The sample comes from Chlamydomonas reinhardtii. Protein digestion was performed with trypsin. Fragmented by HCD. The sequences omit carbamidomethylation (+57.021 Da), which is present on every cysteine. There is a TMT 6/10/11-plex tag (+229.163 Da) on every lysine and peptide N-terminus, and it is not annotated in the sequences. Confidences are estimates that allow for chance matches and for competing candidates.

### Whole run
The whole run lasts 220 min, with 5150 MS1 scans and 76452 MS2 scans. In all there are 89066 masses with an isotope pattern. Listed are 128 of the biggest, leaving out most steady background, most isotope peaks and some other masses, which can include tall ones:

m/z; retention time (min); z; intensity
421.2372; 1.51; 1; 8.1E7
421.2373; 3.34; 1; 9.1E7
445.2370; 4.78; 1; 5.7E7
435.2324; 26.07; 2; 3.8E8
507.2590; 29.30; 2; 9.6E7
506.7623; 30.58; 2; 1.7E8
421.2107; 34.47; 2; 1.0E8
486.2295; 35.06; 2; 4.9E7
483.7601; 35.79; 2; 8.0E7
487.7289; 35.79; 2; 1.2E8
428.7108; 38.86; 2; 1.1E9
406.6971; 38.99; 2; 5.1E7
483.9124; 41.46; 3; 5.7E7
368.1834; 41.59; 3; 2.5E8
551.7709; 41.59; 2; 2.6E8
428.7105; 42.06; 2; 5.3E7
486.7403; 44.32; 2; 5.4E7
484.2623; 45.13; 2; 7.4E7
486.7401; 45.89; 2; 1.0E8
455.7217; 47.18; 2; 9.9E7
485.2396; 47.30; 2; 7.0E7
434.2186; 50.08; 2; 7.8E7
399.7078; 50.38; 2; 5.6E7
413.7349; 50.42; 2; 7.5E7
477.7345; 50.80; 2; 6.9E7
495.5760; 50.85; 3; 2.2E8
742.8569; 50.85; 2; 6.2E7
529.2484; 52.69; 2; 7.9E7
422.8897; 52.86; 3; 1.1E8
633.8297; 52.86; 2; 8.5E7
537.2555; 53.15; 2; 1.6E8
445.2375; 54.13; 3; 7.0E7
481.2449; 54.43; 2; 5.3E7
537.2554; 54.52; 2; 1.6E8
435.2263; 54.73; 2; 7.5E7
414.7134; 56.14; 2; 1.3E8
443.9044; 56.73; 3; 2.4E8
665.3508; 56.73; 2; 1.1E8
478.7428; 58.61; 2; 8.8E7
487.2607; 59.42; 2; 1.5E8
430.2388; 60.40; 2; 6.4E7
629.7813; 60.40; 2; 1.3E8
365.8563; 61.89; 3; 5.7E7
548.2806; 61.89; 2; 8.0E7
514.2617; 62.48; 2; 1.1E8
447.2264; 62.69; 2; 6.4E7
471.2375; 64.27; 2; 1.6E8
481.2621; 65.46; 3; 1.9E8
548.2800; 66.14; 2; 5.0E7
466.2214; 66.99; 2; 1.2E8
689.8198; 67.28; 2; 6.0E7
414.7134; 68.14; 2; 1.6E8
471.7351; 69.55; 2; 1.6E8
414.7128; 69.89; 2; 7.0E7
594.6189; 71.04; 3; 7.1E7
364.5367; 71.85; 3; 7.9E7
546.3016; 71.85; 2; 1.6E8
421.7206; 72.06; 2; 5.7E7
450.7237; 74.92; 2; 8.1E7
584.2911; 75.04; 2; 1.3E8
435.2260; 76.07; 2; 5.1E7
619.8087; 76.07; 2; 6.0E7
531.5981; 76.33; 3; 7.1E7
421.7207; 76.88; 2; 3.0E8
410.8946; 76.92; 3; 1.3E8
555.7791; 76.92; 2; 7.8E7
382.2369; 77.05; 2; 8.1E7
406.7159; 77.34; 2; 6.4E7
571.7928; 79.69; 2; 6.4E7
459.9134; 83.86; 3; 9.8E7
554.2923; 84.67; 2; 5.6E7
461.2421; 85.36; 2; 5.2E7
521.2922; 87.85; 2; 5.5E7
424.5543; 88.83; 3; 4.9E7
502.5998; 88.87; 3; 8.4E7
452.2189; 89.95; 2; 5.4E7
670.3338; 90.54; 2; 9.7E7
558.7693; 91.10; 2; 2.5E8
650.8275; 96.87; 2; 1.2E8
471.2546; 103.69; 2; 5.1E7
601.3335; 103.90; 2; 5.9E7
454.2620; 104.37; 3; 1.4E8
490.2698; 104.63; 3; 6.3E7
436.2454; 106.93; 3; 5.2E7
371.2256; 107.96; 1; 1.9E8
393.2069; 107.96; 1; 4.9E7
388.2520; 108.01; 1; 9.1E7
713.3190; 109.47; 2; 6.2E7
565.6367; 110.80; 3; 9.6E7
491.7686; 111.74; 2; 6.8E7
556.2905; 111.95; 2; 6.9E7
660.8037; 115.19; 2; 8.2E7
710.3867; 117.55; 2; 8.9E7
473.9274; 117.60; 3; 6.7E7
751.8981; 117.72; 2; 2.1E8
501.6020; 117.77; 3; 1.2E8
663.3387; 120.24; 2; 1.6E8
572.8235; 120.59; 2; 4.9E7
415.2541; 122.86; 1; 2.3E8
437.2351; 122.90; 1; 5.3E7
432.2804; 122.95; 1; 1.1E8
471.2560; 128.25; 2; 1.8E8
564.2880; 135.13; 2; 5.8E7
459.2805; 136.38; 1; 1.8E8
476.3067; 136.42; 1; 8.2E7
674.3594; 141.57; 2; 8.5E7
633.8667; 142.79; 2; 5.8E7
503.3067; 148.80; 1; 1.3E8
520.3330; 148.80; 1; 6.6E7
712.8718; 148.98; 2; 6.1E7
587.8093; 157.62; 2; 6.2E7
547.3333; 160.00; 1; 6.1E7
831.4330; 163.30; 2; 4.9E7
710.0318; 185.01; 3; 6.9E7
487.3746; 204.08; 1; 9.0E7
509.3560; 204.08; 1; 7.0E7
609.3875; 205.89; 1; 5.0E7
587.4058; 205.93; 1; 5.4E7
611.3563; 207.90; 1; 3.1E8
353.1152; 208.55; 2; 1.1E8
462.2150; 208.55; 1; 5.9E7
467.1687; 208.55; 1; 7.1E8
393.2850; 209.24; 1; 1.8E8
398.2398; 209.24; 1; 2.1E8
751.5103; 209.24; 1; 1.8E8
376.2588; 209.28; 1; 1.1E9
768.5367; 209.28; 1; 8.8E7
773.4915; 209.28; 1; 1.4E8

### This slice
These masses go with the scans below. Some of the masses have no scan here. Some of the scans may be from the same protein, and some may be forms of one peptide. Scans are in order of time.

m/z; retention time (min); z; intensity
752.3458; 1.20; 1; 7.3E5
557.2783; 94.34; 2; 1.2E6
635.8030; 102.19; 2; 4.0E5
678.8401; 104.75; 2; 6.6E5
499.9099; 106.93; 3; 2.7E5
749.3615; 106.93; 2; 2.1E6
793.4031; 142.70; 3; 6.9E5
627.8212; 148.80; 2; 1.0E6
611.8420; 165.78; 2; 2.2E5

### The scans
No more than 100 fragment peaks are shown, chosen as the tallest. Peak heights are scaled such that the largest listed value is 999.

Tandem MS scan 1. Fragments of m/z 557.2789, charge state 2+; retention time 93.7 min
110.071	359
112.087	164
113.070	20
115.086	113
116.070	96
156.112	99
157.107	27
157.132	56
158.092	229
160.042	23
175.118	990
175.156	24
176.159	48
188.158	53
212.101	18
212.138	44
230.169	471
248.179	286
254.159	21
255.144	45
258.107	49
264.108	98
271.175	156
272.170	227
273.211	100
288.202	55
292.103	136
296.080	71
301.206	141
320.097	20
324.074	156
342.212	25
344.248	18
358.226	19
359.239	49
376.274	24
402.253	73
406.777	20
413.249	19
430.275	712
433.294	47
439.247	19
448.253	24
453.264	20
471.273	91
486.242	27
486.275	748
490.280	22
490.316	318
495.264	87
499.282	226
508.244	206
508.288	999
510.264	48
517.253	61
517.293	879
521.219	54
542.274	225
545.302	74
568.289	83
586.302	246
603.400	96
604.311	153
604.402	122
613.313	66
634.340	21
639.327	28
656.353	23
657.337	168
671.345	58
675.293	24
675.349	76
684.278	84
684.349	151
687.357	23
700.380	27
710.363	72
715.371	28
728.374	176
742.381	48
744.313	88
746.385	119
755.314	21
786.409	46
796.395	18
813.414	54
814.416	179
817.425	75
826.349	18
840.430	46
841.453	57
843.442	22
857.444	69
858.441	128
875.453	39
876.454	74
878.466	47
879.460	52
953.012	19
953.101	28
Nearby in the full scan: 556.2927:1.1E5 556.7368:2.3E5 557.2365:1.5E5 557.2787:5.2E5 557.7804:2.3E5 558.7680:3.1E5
Labelled peaks: 112.09 imm. R-NH3 | 157.11 y1-H2O | 158.09 y1-NH3 | 175.12 y1 | 230.17 cleaved tag | 258.11 internal DAA | 271.18 y2-NH3 | 273.21 a1 | 288.20 y2 | 301.21 b1 | 342.21 y3-NH3 | 359.24 y3 | 402.25 b2 | 413.25 y4-NH3 | 430.28 y4 | 471.27 b3-H3PO4 | 508.29 precursor-H3PO4^2 | 545.30 y5 | 586.30 b4-H3PO4 | 657.34 b5-H3PO4 | 684.28 b4 | 715.37 y7-H3PO4 | 728.37 b6-H3PO4 | 755.31 b5 | 826.35 b6 | 841.45 b7-H3PO4
Best hit: ATS[Phospho]DAALR
Confidence: 98%
Source protein: Cyclic nucleotide-binding domain-containing protein (CHLRE_12g553900v5, A0A2K3D5Y0)

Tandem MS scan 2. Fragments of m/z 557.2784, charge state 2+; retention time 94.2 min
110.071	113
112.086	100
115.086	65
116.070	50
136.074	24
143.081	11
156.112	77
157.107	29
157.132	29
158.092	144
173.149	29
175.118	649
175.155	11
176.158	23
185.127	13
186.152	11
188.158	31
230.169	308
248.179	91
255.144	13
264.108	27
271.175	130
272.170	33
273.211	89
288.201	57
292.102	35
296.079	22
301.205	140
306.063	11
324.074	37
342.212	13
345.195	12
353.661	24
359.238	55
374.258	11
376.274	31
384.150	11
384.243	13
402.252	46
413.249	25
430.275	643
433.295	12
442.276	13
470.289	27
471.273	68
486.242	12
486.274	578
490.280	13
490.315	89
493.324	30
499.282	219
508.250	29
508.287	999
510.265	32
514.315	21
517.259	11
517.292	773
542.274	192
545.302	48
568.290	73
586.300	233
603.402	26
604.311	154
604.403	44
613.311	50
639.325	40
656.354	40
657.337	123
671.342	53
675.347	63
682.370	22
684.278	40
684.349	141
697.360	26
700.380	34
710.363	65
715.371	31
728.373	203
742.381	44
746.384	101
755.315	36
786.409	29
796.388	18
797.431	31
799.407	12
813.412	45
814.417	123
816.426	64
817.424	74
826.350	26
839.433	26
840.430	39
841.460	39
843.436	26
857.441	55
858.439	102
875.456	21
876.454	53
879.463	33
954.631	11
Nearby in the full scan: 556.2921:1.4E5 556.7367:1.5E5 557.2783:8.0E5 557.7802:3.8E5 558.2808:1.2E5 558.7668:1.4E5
Same precursor as scan 1. The peaks in common include scan 1's b4, b5, b6, y1, y2, y3, y4 and y5.
Labelled peaks: 112.09 imm. R-NH3 | 115.09 internal AA-CO | 143.08 internal AA | 157.11 y1-H2O | 157.13 internal AL-CO | 158.09 y1-NH3 | 175.12 y1 | 185.13 internal AL | 230.17 cleaved tag | 271.18 y2-NH3 | 273.21 a1 | 288.20 y2 | 301.21 b1 | 342.21 y3-NH3 | 359.24 y3 | 374.26 a2 | 384.24 b2-H2O | 402.25 b2 | 413.25 y4-NH3 | 430.28 y4 | 471.27 b3-H3PO4 | 508.29 precursor-H3PO4^2 | 545.30 y5 | 586.30 b4-H3PO4 | 657.34 b5-H3PO4 | 684.28 b4 | 715.37 y7-H3PO4 | 728.37 b6-H3PO4 | 755.32 b5 | 826.35 b6 | 841.46 b7-H3PO4
Best hit: ATS[Phospho]DAALR
Confidence: 95%
Source protein: Cyclic nucleotide-binding domain-containing protein (CHLRE_12g553900v5, A0A2K3D5Y0)

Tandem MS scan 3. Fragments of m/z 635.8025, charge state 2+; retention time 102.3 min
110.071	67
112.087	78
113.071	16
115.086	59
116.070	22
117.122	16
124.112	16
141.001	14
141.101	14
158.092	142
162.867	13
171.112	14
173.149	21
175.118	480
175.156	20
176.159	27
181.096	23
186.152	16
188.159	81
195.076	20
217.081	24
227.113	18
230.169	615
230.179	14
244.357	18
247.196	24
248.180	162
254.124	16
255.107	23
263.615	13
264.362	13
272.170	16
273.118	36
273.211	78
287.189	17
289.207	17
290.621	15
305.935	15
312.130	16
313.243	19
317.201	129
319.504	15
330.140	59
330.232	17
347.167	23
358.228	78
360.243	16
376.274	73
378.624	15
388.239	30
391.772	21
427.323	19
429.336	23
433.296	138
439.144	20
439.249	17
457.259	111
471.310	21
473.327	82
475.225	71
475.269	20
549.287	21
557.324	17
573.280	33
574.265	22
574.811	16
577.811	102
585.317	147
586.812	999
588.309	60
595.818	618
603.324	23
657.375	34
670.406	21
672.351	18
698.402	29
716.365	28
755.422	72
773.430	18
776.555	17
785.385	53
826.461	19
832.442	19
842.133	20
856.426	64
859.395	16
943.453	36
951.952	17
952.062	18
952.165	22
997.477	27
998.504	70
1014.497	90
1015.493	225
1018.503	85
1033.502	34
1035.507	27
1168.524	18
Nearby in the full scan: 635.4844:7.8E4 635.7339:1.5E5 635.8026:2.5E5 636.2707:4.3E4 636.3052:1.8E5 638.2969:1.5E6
Labelled peaks: 112.09 imm. R-NH3 | 158.09 y1-NH3 | 171.11 internal LG | 175.12 y1 | 230.17 cleaved tag | 273.12 y2-NH3 | 289.21 a1 | 317.20 b1 | 330.14 y3-NH3 | 347.17 y3 | 360.24 a2 | 388.24 b2 | 457.26 b3-H3PO4 | 475.23 y5 | 585.32 b4-H3PO4 | 586.81 precursor-H3PO4^2 | 588.31 y6 | 698.40 b5-H3PO4 | 716.37 y7 | 755.42 b6-H3PO4 | 785.39 y8-H3PO4 | 826.46 b7-H3PO4 | 856.43 y9-H3PO4 | 998.50 b9-H3PO4
Best hit: SAS[Phospho]QLGAGDR
Confidence: 99%
Source protein: Rubisco LSMT substrate-binding domain-containing protein (CHLRE_10g437829v5, A0A2K3DAB0)

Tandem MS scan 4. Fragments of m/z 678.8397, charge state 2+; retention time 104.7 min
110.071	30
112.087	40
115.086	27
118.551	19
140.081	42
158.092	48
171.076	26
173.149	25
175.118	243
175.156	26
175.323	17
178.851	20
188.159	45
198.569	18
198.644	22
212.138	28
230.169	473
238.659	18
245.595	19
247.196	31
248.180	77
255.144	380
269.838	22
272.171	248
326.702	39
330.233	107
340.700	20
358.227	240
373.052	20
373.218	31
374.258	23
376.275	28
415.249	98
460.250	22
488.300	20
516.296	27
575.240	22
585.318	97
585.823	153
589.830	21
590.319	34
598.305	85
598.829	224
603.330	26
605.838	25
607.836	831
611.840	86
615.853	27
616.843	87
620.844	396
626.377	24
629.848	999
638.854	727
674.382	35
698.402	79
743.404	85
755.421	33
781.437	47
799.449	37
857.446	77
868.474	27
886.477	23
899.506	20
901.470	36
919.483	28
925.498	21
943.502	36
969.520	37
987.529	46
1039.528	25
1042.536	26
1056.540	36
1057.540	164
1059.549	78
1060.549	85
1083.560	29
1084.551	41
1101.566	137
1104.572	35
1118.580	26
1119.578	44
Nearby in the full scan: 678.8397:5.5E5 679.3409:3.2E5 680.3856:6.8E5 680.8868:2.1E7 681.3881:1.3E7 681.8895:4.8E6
Labelled peaks: 112.09 imm. R-NH3 | 158.09 y1-NH3 | 175.12 y1 | 230.17 cleaved tag | 255.14 y2-NH3 | 272.17 y2 | 330.23 a1 | 358.23 b1 | 373.22 y3 | 415.25 b2 | 460.25 y4 | 488.30 a3 | 516.30 b3 | 585.32 b4-H3PO4 | 629.85 precursor-H3PO4^2 | 674.38 y6 | 698.40 b5-H3PO4 | 743.40 y7-H3PO4 | 799.45 b6-H3PO4 | 886.48 b7-H3PO4 | 901.47 y9-H3PO4 | 987.53 b8-H3PO4
Best hit: QGTS[Phospho]LTSTPR
Confidence: 85%
Other possibilities: QGTSLT[Phospho]STPR - 15%
The peaks do not settle the modification site.
Source protein: Cyclic nucleotide-binding domain-containing protein (CHLRE_12g553900v5, A0A2K3D5Y0)

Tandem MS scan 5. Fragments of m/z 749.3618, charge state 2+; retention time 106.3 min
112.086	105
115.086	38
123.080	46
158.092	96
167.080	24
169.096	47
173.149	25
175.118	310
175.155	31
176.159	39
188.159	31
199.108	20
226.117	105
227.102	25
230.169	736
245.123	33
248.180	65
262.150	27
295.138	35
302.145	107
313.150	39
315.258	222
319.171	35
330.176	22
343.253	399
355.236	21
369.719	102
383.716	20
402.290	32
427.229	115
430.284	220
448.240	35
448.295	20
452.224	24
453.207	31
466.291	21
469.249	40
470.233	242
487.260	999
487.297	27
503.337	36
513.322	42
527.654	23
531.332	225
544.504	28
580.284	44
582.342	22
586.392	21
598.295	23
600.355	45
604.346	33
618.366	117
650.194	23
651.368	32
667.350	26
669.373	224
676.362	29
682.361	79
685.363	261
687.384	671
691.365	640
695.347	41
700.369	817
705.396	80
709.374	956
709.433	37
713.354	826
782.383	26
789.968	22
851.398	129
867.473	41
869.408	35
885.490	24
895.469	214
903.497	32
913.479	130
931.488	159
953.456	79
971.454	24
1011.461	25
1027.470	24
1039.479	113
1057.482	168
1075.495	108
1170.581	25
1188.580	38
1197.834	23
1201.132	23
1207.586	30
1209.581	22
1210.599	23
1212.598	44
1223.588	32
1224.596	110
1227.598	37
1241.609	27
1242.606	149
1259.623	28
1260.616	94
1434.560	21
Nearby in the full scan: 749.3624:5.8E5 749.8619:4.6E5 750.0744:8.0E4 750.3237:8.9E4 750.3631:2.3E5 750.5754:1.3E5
Labelled peaks: 112.09 imm. R-NH3 | 158.09 y1-NH3 | 169.10 internal PA | 175.12 y1 | 199.11 internal PE-CO | 226.12 internal PAG | 227.10 internal PE | 230.17 cleaved tag | 245.12 y2-NH3 | 262.15 y2 | 302.15 y3-NH3 | 313.15 internal PAGS | 315.26 a1 | 319.17 y3 | 343.25 b1 | 402.29 a2 | 430.28 b2 | 469.25 y5-H2O | 470.23 y5-NH3 | 487.26 y5 | 503.34 a3 | 513.32 b3-H2O | 531.33 b3 | 598.30 y6-H2O | 600.36 b4-H2O | 618.37 b4 | 687.38 b5-H3PO4 | 695.35 y7-H2O | 700.37 precursor-H3PO4^2 | 713.35 y7 | 782.38 y8-H3PO4 | 869.41 y9-H3PO4 | 913.48 b7-H3PO4 | 1011.46 b7 | 1057.48 y11-H3PO4
Best hit: LSTSS[Phospho]PEPAGSR
Confidence: 98%
Source protein: Cyclic nucleotide-binding domain-containing protein (CHLRE_12g553900v5, A0A2K3D5Y0)

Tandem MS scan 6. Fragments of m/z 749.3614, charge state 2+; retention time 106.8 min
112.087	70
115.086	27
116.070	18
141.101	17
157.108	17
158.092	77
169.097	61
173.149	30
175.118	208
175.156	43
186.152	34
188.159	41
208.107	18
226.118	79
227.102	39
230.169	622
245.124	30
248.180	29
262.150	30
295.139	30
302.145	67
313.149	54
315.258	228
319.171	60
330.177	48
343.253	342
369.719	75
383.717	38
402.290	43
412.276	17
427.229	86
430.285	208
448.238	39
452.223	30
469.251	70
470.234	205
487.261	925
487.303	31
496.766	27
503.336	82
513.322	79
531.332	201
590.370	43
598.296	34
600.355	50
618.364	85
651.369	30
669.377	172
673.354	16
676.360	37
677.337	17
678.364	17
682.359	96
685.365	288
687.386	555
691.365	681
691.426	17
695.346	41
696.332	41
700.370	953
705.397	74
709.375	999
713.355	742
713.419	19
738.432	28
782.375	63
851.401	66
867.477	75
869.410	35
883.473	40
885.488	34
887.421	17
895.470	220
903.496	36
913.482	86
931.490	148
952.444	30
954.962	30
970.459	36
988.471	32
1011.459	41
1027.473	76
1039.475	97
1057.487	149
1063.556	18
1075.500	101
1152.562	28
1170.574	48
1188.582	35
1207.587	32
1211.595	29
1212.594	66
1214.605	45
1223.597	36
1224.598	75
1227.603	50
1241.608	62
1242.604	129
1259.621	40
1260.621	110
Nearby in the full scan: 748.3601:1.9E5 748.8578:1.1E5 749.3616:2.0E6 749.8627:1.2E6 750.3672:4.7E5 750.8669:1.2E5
The same precursor as scan 5. The peaks in common include that scan's b3, b4, b7, y1, y2, y3, y5 and y7.
Labelled peaks: 112.09 imm. R-NH3 | 141.10 internal PA-CO | 157.11 y1-H2O | 158.09 y1-NH3 | 169.10 internal PA | 175.12 y1 | 226.12 internal PAG | 227.10 internal PE | 230.17 cleaved tag | 245.12 y2-NH3 | 262.15 y2 | 302.15 y3-NH3 | 313.15 internal PAGS | 315.26 a1 | 319.17 y3 | 343.25 b1 | 402.29 a2 | 412.28 b2-H2O | 430.29 b2 | 469.25 y5-H2O | 470.23 y5-NH3 | 487.26 y5 | 503.34 a3 | 513.32 b3-H2O | 531.33 b3 | 590.37 a4 | 598.30 y6-H2O | 600.36 b4-H2O | 618.36 b4 | 687.39 b5-H3PO4 | 695.35 y7-H2O | 696.33 y7-NH3 | 700.37 precursor-H3PO4^2 | 713.36 y7 | 782.38 y8-H3PO4 | 869.41 y9-H3PO4 | 913.48 b7-H3PO4 | 970.46 y10-H3PO4 | 1011.46 b7 | 1057.49 y11-H3PO4
Best hit: LSTSS[Phospho]PEPAGSR
Confidence: 99%
Source protein: Cyclic nucleotide-binding domain-containing protein (CHLRE_12g553900v5, A0A2K3D5Y0)

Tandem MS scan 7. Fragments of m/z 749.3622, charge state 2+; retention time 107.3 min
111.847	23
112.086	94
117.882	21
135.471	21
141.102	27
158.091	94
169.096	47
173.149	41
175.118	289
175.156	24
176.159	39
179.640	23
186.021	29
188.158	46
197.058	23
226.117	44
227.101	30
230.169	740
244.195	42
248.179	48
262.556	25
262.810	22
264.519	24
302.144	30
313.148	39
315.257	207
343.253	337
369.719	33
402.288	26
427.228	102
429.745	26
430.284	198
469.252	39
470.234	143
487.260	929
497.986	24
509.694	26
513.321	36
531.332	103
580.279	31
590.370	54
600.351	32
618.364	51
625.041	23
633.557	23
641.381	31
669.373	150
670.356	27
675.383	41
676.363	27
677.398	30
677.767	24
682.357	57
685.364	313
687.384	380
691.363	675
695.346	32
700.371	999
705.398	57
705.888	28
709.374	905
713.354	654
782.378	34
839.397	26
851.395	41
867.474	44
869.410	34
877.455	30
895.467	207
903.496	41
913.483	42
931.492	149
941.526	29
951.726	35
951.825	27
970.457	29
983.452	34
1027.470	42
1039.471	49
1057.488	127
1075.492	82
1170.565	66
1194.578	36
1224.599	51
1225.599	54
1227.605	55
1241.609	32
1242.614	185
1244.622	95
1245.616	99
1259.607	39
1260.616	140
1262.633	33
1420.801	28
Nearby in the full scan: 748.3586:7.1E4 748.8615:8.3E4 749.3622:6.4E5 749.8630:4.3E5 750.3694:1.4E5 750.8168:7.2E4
Same precursor as scan 5. The peaks in common include scan 5's b1, b2, b3, b4, y1, y5 and y7.
Labelled peaks: 112.09 imm. R-NH3 | 141.10 internal PA-CO | 158.09 y1-NH3 | 169.10 internal PA | 175.12 y1 | 226.12 internal PAG | 227.10 internal PE | 230.17 cleaved tag | 302.14 y3-NH3 | 313.15 internal PAGS | 315.26 a1 | 343.25 b1 | 402.29 a2 | 430.28 b2 | 469.25 y5-H2O | 470.23 y5-NH3 | 487.26 y5 | 513.32 b3-H2O | 531.33 b3 | 590.37 a4 | 600.35 b4-H2O | 618.36 b4 | 687.38 b5-H3PO4 | 695.35 y7-H2O | 700.37 precursor-H3PO4^2 | 713.35 y7 | 782.38 y8-H3PO4 | 869.41 y9-H3PO4 | 913.48 b7-H3PO4 | 970.46 y10-H3PO4 | 1057.49 y11-H3PO4
Best hit: LSTSS[Phospho]PEPAGSR
Confidence: 99%
Source protein: Cyclic nucleotide-binding domain-containing protein (CHLRE_12g553900v5, A0A2K3D5Y0)

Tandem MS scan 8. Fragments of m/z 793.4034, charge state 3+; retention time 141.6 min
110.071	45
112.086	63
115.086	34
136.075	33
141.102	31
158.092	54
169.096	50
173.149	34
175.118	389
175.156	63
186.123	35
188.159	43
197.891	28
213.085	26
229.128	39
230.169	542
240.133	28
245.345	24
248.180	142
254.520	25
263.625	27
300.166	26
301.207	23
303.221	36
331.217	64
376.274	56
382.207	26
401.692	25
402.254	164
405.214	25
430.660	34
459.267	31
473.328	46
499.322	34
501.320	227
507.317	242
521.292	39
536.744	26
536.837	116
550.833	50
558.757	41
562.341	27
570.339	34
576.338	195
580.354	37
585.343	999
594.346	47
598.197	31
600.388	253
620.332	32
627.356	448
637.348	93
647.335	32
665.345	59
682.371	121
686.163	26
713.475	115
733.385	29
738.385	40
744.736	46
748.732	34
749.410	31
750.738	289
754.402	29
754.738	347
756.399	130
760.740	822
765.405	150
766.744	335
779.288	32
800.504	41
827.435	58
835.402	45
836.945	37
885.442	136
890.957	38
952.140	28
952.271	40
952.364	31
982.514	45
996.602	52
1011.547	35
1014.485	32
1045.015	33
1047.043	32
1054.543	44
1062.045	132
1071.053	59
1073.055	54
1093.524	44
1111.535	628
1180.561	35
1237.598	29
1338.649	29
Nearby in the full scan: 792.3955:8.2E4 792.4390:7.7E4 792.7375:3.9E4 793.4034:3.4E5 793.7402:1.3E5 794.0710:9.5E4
Labelled peaks: 112.09 imm. R-NH3 | 141.10 internal PA-CO | 158.09 y1-NH3 | 169.10 internal PA | 175.12 y1 | 229.13 y2-NH3 | 230.17 cleaved tag | 240.13 internal PAA | 300.17 y3-NH3 | 303.22 a1 | 331.22 b1 | 382.21 internal PAAAA | 402.25 b2 | 459.27 y5 | 473.33 a3 | 501.32 b3 | 507.32 b8^2 | 550.83 b9^2 | 585.34 b10-H3PO4^2 | 600.39 b4 | 627.36 y7 | 713.48 b5 | 738.39 y8-H2O | 756.40 y8 | 760.74 precursor-H3PO4^3 | 800.50 b6 | 827.44 b14-H3PO4^2 | 885.44 y9 | 982.51 b18-H3PO4^2 | 996.60 b8-NH3 | 1014.49 y10 | 1093.52 y11-H2O | 1111.54 y11 | 1180.56 y12-H3PO4
Best hit: TAVVLSGRSS[Phospho]PEEEPAAAAAR
Confidence: 98%
Source protein: Cyclic nucleotide-binding domain-containing protein (CHLRE_12g553900v5, A0A2K3D5Y0)

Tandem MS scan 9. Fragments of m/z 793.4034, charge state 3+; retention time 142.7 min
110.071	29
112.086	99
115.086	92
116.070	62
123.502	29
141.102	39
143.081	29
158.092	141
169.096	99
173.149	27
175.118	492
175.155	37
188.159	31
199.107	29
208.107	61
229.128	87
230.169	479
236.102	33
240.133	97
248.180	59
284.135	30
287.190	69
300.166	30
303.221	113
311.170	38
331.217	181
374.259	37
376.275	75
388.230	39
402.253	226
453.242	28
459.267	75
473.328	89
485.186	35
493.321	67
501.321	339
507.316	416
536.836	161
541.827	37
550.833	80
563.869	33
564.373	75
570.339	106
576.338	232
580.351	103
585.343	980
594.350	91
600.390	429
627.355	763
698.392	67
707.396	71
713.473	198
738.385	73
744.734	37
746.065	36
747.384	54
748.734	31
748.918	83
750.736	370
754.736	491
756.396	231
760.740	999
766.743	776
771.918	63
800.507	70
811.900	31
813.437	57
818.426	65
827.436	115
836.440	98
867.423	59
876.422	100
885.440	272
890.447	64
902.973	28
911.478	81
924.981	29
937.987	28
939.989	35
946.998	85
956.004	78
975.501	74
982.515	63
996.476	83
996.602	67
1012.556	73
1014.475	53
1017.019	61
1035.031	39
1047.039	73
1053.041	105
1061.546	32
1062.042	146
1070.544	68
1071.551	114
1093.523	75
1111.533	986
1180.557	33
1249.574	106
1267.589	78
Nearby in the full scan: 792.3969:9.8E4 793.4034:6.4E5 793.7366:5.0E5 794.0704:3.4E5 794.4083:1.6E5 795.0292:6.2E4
The same precursor as scan 8. The peaks in common include scan 8's b9^2, y1, y5, y7, y8, y9, y10 and y11.
Labelled peaks: 112.09 imm. R-NH3 | 115.09 internal AA-CO | 141.10 internal PA-CO | 143.08 internal AA | 158.09 y1-NH3 | 169.10 internal PA | 175.12 y1 | 229.13 y2-NH3 | 230.17 cleaved tag | 240.13 internal PAA | 300.17 y3-NH3 | 303.22 a1 | 311.17 internal PAAA | 331.22 b1 | 374.26 a2 | 388.23 y4 | 402.25 b2 | 453.24 internal PAAAAA | 459.27 y5 | 473.33 a3 | 485.19 internal PEEE | 501.32 b3 | 507.32 b8^2 | 541.83 b9-H2O^2 | 550.83 b9^2 | 585.34 b10-H3PO4^2 | 600.39 b4 | 627.36 y7 | 698.39 b12-H3PO4^2 | 713.47 b5 | 738.39 y8-H2O | 747.38 b12^2 | 756.40 y8 | 760.74 precursor-H3PO4^3 | 800.51 b6 | 811.90 b13^2 | 827.44 b14-H3PO4^2 | 867.42 y9-H2O | 876.42 b14^2 | 885.44 y9 | 890.45 y18-H3PO4^2 | 911.48 b16-H3PO4^2 | 939.99 y19-H3PO4^2 | 947.00 b17-H3PO4^2 | 975.50 y20-H3PO4^2 | 982.52 b18-H3PO4^2 | 996.48 y10-H2O | 996.60 b8-NH3 | 1014.48 y10 | 1093.52 y11-H2O | 1111.53 y11 | 1180.56 y12-H3PO4 | 1267.59 y13-H3PO4
Best hit: TAVVLSGRSS[Phospho]PEEEPAAAAAR
Confidence: 95%
Other possibilities: TAVVLSGRS[Phospho]SPEEEPAAAAAR - 5%
The peaks do not settle the modification site.
Source protein: Cyclic nucleotide-binding domain-containing protein (CHLRE_12g553900v5, A0A2K3D5Y0)

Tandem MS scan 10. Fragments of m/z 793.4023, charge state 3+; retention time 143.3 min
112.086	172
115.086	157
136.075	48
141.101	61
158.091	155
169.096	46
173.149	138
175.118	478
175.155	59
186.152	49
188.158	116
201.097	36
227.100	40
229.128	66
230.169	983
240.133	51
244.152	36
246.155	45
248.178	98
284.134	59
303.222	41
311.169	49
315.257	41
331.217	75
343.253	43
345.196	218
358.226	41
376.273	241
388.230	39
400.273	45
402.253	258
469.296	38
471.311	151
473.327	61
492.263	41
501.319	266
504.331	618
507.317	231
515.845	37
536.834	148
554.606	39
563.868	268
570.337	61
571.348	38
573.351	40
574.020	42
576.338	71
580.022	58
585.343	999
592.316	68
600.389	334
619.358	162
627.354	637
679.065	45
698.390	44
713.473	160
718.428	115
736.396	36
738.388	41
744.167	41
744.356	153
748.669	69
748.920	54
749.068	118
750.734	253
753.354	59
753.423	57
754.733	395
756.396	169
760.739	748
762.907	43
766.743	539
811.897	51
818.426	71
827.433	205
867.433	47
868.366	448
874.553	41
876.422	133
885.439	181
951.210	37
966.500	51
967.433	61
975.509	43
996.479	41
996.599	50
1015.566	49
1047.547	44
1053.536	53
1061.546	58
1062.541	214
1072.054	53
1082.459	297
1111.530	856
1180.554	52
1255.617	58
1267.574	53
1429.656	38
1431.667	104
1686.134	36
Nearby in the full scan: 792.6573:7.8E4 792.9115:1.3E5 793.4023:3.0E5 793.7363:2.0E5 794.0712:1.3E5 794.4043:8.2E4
Same precursor as scan 8, but 2 min later. The peaks in common include that scan's b4, b5, b8^2, y1, y7, y8, y9 and y11.
Labelled peaks: 112.09 imm. R-NH3 | 141.10 internal PA-CO | 158.09 y1-NH3 | 169.10 internal PA | 175.12 y1 | 227.10 internal PE | 229.13 y2-NH3 | 230.17 cleaved tag | 240.13 internal PAA | 246.16 y2 | 303.22 a1 | 311.17 internal PAAA | 331.22 b1 | 388.23 y4 | 402.25 b2 | 473.33 a3 | 501.32 b3 | 507.32 b8^2 | 585.34 b10-H3PO4^2 | 600.39 b4 | 627.35 y7 | 698.39 b12-H3PO4^2 | 713.47 b5 | 738.39 y8-H2O | 756.40 y8 | 760.74 precursor-H3PO4^3 | 762.91 b13-H3PO4^2 | 811.90 b13^2 | 827.43 b14-H3PO4^2 | 867.43 y9-H2O | 876.42 b14^2 | 885.44 y9 | 975.51 y20-H3PO4^2 | 996.48 y10-H2O | 996.60 b8-NH3 | 1111.53 y11 | 1180.55 y12-H3PO4
Best hit: TAVVLSGRSS[Phospho]PEEEPAAAAAR
Confidence: 90%
Other possibilities: TAVVLSGRS[Phospho]SPEEEPAAAAAR - 5%
The peaks do not settle the modification site.
Source protein: Cyclic nucleotide-binding domain-containing protein (CHLRE_12g553900v5, A0A2K3D5Y0)

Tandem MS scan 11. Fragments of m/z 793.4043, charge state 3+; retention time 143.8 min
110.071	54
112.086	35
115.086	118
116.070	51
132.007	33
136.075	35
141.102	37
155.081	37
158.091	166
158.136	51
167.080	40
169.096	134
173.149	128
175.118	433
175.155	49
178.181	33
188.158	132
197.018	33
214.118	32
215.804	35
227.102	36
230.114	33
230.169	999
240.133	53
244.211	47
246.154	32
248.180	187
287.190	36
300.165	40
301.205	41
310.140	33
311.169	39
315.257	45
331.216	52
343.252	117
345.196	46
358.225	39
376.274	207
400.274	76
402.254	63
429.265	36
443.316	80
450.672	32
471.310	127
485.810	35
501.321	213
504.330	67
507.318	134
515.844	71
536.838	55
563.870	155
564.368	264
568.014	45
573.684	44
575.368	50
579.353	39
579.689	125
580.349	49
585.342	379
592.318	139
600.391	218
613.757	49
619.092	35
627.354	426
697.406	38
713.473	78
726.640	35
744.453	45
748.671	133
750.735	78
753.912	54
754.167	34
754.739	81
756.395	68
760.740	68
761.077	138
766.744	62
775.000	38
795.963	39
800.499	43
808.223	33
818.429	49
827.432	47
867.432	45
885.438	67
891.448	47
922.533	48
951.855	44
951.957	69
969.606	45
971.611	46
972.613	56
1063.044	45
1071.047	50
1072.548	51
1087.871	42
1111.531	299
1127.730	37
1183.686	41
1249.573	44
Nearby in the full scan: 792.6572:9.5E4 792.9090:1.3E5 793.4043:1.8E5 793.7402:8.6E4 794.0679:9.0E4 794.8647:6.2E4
Same precursor as scan 8, but 2 min later. Recurring here: scan 8's b5, b6, b8^2, y1, y7, y8, y9 and y11.
Labelled peaks: 112.09 imm. R-NH3 | 158.09 y1-NH3 | 175.12 y1 | 214.12 internal AAA | 230.17 cleaved tag | 240.13 internal PAA | 246.15 y2 | 300.17 y3-NH3 | 311.17 internal PAAA | 331.22 b1 | 402.25 b2 | 501.32 b3 | 507.32 b8^2 | 585.34 b10-H3PO4^2 | 600.39 b4 | 627.35 y7 | 713.47 b5 | 756.40 y8 | 760.74 precursor-H3PO4^3 | 761.08 precursor-H3PO4^3 M+1 | 800.50 b6 | 827.43 b14-H3PO4^2 | 867.43 y9-H2O | 885.44 y9 | 951.96 b16-NH3^2 | 1111.53 y11
Best hit: TAVVLSGRSS[Phospho]PEEEPAAAAAR
Confidence: 90%
Other possibilities: TAVVLSGRS[Phospho]SPEEEPAAAAAR - 10%
The peaks do not settle the modification site.
Source protein: Cyclic nucleotide-binding domain-containing protein (CHLRE_12g553900v5, A0A2K3D5Y0)

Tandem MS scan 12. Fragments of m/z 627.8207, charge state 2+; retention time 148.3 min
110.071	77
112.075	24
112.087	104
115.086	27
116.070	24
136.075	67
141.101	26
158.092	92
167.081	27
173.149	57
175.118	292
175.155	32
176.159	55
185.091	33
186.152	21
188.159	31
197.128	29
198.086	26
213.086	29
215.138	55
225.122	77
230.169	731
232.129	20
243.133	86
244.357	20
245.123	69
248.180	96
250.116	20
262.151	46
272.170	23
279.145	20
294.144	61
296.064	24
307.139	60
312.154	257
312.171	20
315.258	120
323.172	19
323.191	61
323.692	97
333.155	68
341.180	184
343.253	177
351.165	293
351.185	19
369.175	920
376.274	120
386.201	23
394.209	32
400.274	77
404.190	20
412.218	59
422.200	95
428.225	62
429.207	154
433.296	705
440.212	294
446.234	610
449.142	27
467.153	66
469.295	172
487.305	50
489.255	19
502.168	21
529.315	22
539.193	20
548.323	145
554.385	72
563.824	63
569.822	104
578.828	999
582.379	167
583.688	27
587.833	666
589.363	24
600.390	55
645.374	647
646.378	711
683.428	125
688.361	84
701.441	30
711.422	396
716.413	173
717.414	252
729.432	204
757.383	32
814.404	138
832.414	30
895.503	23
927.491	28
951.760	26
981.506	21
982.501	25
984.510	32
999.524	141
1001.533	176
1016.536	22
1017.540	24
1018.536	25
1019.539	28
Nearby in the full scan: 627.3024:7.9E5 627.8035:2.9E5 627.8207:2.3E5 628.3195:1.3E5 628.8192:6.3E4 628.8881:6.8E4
Labelled peaks: 112.09 imm. R-NH3 | 158.09 y1-NH3 | 175.12 y1 | 230.17 cleaved tag | 245.12 y2-NH3 | 262.15 y2 | 315.26 a1 | 343.25 b1 | 400.27 b2 | 428.23 y4-H2O | 429.21 y4-NH3 | 446.23 y4 | 467.15 internal GS[Phospho]LE | 469.30 b3-H3PO4 | 578.83 precursor-H3PO4^2 | 582.38 b4-H3PO4 | 688.36 y6 | 711.42 b5-H3PO4 | 757.38 y7-H3PO4 | 814.40 y8-H3PO4 | 895.50 b7-H3PO4
Best hit: LGS[Phospho]LEPSSR
Confidence: 99%
Source protein: Cyclic nucleotide-binding domain-containing protein (CHLRE_12g553900v5, A0A2K3D5Y0)

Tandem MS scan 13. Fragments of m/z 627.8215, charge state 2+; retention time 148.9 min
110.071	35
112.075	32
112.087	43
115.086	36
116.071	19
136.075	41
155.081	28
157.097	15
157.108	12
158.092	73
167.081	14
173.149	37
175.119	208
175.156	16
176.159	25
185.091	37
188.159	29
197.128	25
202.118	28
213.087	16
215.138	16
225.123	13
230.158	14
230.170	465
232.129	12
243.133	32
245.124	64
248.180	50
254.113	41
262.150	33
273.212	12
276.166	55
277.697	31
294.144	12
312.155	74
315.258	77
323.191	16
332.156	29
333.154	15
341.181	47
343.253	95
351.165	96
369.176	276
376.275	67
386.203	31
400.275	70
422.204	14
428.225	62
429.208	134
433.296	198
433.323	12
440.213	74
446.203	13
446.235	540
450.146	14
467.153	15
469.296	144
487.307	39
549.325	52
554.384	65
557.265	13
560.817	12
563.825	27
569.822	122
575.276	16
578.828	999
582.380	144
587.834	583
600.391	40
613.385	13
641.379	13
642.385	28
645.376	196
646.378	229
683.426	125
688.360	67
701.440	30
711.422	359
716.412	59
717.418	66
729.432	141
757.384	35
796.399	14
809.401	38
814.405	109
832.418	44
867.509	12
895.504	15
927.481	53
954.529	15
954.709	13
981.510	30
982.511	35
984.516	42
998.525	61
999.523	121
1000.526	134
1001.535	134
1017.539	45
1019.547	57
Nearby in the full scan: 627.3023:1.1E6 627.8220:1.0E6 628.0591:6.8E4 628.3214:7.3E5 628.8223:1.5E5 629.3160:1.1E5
The same precursor as scan 12. Shared peaks include scan 12's b1, b2, y1, y2, y4 and y6.
Labelled peaks: 112.09 imm. R-NH3 | 157.10 internal PS-CO | 157.11 y1-H2O | 158.09 y1-NH3 | 167.08 internal PS-H2O | 175.12 y1 | 185.09 internal PS | 215.14 internal LE-CO | 225.12 internal LE-H2O | 230.17 cleaved tag | 243.13 internal LE | 245.12 y2-NH3 | 262.15 y2 | 315.26 a1 | 332.16 y3-NH3 | 343.25 b1 | 400.28 b2 | 428.23 y4-H2O | 429.21 y4-NH3 | 446.24 y4 | 467.15 internal GS[Phospho]LE | 469.30 b3-H3PO4 | 557.27 y5-H2O | 575.28 y5 | 578.83 precursor-H3PO4^2 | 582.38 b4-H3PO4 | 688.36 y6 | 711.42 b5-H3PO4 | 757.38 y7-H3PO4 | 809.40 b5 | 814.41 y8-H3PO4 | 895.50 b7-H3PO4
Best hit: LGS[Phospho]LEPSSR
Confidence: 99%
Source protein: Cyclic nucleotide-binding domain-containing protein (CHLRE_12g553900v5, A0A2K3D5Y0)

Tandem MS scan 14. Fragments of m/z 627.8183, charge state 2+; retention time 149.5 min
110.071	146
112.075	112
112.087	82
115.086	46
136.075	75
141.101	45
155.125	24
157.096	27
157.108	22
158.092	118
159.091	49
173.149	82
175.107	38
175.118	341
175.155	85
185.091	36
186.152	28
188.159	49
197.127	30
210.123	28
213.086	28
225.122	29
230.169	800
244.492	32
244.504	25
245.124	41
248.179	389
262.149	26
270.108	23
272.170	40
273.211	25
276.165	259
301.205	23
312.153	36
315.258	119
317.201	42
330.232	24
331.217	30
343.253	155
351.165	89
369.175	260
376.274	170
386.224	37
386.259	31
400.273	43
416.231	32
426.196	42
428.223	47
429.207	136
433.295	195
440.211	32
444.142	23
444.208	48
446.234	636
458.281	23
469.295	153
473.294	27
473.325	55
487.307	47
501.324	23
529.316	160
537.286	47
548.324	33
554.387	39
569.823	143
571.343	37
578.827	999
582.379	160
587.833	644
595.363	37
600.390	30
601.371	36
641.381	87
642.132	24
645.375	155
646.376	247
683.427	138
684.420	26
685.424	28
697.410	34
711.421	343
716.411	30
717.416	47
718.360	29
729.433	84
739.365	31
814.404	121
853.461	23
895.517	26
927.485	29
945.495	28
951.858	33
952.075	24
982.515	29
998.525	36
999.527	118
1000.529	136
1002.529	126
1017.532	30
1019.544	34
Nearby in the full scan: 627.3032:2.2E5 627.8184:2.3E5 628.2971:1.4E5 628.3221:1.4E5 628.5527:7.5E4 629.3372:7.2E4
The same precursor as scan 12. Shared peaks include that scan's b1, b2, y1, y2 and y4.
Labelled peaks: 112.09 imm. R-NH3 | 157.11 y1-H2O | 158.09 y1-NH3 | 175.12 y1 | 230.17 cleaved tag | 245.12 y2-NH3 | 262.15 y2 | 315.26 a1 | 343.25 b1 | 400.27 b2 | 428.22 y4-H2O | 429.21 y4-NH3 | 446.23 y4 | 469.30 b3-H3PO4 | 578.83 precursor-H3PO4^2 | 582.38 b4-H3PO4 | 711.42 b5-H3PO4 | 814.40 y8-H3PO4
Best hit: LGS[Phospho]LEPSSR
Confidence: 98%
Source protein: Cyclic nucleotide-binding domain-containing protein (CHLRE_12g553900v5, A0A2K3D5Y0)

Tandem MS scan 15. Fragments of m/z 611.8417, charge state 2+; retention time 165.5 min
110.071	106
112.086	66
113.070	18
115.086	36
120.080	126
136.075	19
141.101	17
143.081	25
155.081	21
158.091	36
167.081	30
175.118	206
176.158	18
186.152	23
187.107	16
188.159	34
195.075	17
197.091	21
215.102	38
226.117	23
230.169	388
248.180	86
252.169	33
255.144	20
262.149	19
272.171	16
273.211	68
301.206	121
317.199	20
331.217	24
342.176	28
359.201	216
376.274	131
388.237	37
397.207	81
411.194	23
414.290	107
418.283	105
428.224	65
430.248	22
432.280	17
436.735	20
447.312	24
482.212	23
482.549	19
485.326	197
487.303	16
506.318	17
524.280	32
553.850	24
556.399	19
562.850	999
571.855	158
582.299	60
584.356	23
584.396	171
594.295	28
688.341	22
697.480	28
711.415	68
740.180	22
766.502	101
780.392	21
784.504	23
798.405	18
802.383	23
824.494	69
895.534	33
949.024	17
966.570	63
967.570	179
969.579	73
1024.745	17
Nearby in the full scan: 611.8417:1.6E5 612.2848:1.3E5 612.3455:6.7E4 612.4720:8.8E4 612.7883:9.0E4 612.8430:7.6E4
Labelled peaks: 112.09 imm. R-NH3 | 158.09 y1-NH3 | 175.12 y1 | 230.17 cleaved tag | 262.15 y2 | 273.21 a1 | 301.21 b1 | 342.18 y3-NH3 | 359.20 y3 | 414.29 b2 | 428.22 y4-H3PO4 | 485.33 b3 | 556.40 a4 | 562.85 precursor-H3PO4^2 | 584.40 b4 | 697.48 b5 | 711.42 y7-H3PO4 | 766.50 b6-H3PO4 | 824.49 y8-H3PO4
Best hit: ALAVLS[Phospho]PSR
Confidence: 99%
Source protein: Cyclic nucleotide-binding domain-containing protein (CHLRE_12g553900v5, A0A2K3D5Y0)

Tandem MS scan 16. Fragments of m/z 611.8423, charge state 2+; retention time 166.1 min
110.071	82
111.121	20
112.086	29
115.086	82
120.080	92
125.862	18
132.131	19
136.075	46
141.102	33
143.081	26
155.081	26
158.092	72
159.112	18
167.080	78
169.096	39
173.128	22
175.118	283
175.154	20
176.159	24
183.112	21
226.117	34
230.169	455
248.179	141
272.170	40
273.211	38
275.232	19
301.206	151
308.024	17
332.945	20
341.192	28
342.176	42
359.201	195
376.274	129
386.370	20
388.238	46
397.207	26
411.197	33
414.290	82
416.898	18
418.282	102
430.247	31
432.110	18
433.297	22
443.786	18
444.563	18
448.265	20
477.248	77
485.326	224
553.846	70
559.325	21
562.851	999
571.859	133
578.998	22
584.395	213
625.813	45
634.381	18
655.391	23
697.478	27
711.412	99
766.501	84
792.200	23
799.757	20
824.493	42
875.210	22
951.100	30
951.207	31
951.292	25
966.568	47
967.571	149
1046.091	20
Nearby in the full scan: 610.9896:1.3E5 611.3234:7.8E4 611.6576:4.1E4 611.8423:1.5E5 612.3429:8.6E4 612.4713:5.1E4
Same precursor as scan 15. Recurring here: scan 15's b1, b2, b3, b4, b5, y1 and y3.
Labelled peaks: 112.09 imm. R-NH3 | 158.09 y1-NH3 | 175.12 y1 | 230.17 cleaved tag | 273.21 a1 | 301.21 b1 | 341.19 y3-H2O | 342.18 y3-NH3 | 359.20 y3 | 414.29 b2 | 485.33 b3 | 562.85 precursor-H3PO4^2 | 584.40 b4 | 697.48 b5 | 711.41 y7-H3PO4 | 766.50 b6-H3PO4 | 824.49 y8-H3PO4
Best hit: ALAVLS[Phospho]PSR
Confidence: 99%
Source protein: Cyclic nucleotide-binding domain-containing protein (CHLRE_12g553900v5, A0A2K3D5Y0)

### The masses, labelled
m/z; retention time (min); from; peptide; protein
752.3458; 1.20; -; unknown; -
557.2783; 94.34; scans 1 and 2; ATS[Phospho]DAALR; Cyclic nucleotide-binding domain-containing protein (A0A2K3D5Y0)
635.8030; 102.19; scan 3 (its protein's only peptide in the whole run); SAS[Phospho]QLGAGDR; Rubisco LSMT substrate-binding domain-containing protein (A0A2K3DAB0) (rests on one peptide)
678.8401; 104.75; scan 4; QGTS[Phospho]LTSTPR (site uncertain); Cyclic nucleotide-binding domain-containing protein (A0A2K3D5Y0)
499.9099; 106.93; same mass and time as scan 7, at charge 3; LSTSS[Phospho]PEPAGSR; Cyclic nucleotide-binding domain-containing protein (A0A2K3D5Y0)
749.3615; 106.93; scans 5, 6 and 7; LSTSS[Phospho]PEPAGSR; Cyclic nucleotide-binding domain-containing protein (A0A2K3D5Y0)
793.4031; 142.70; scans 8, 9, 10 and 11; TAVVLSGRSS[Phospho]PEEEPAAAAAR; Cyclic nucleotide-binding domain-containing protein (A0A2K3D5Y0)
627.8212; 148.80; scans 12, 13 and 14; LGS[Phospho]LEPSSR; Cyclic nucleotide-binding domain-containing protein (A0A2K3D5Y0)
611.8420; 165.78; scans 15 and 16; ALAVLS[Phospho]PSR; Cyclic nucleotide-binding domain-containing protein (A0A2K3D5Y0)

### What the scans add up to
- Scans 1, 2, 4, 5, 6, 7, 8, 9, 10, 11, 12, 13, 14, 15 and 16: 6 peptides of Cyclic nucleotide-binding domain-containing protein (CHLRE_12g553900v5, A0A2K3D5Y0). These scans cover residues 39-46, 709-729, 1297-1305, 1409-1420 and 1954-1972 of its 1977 residues.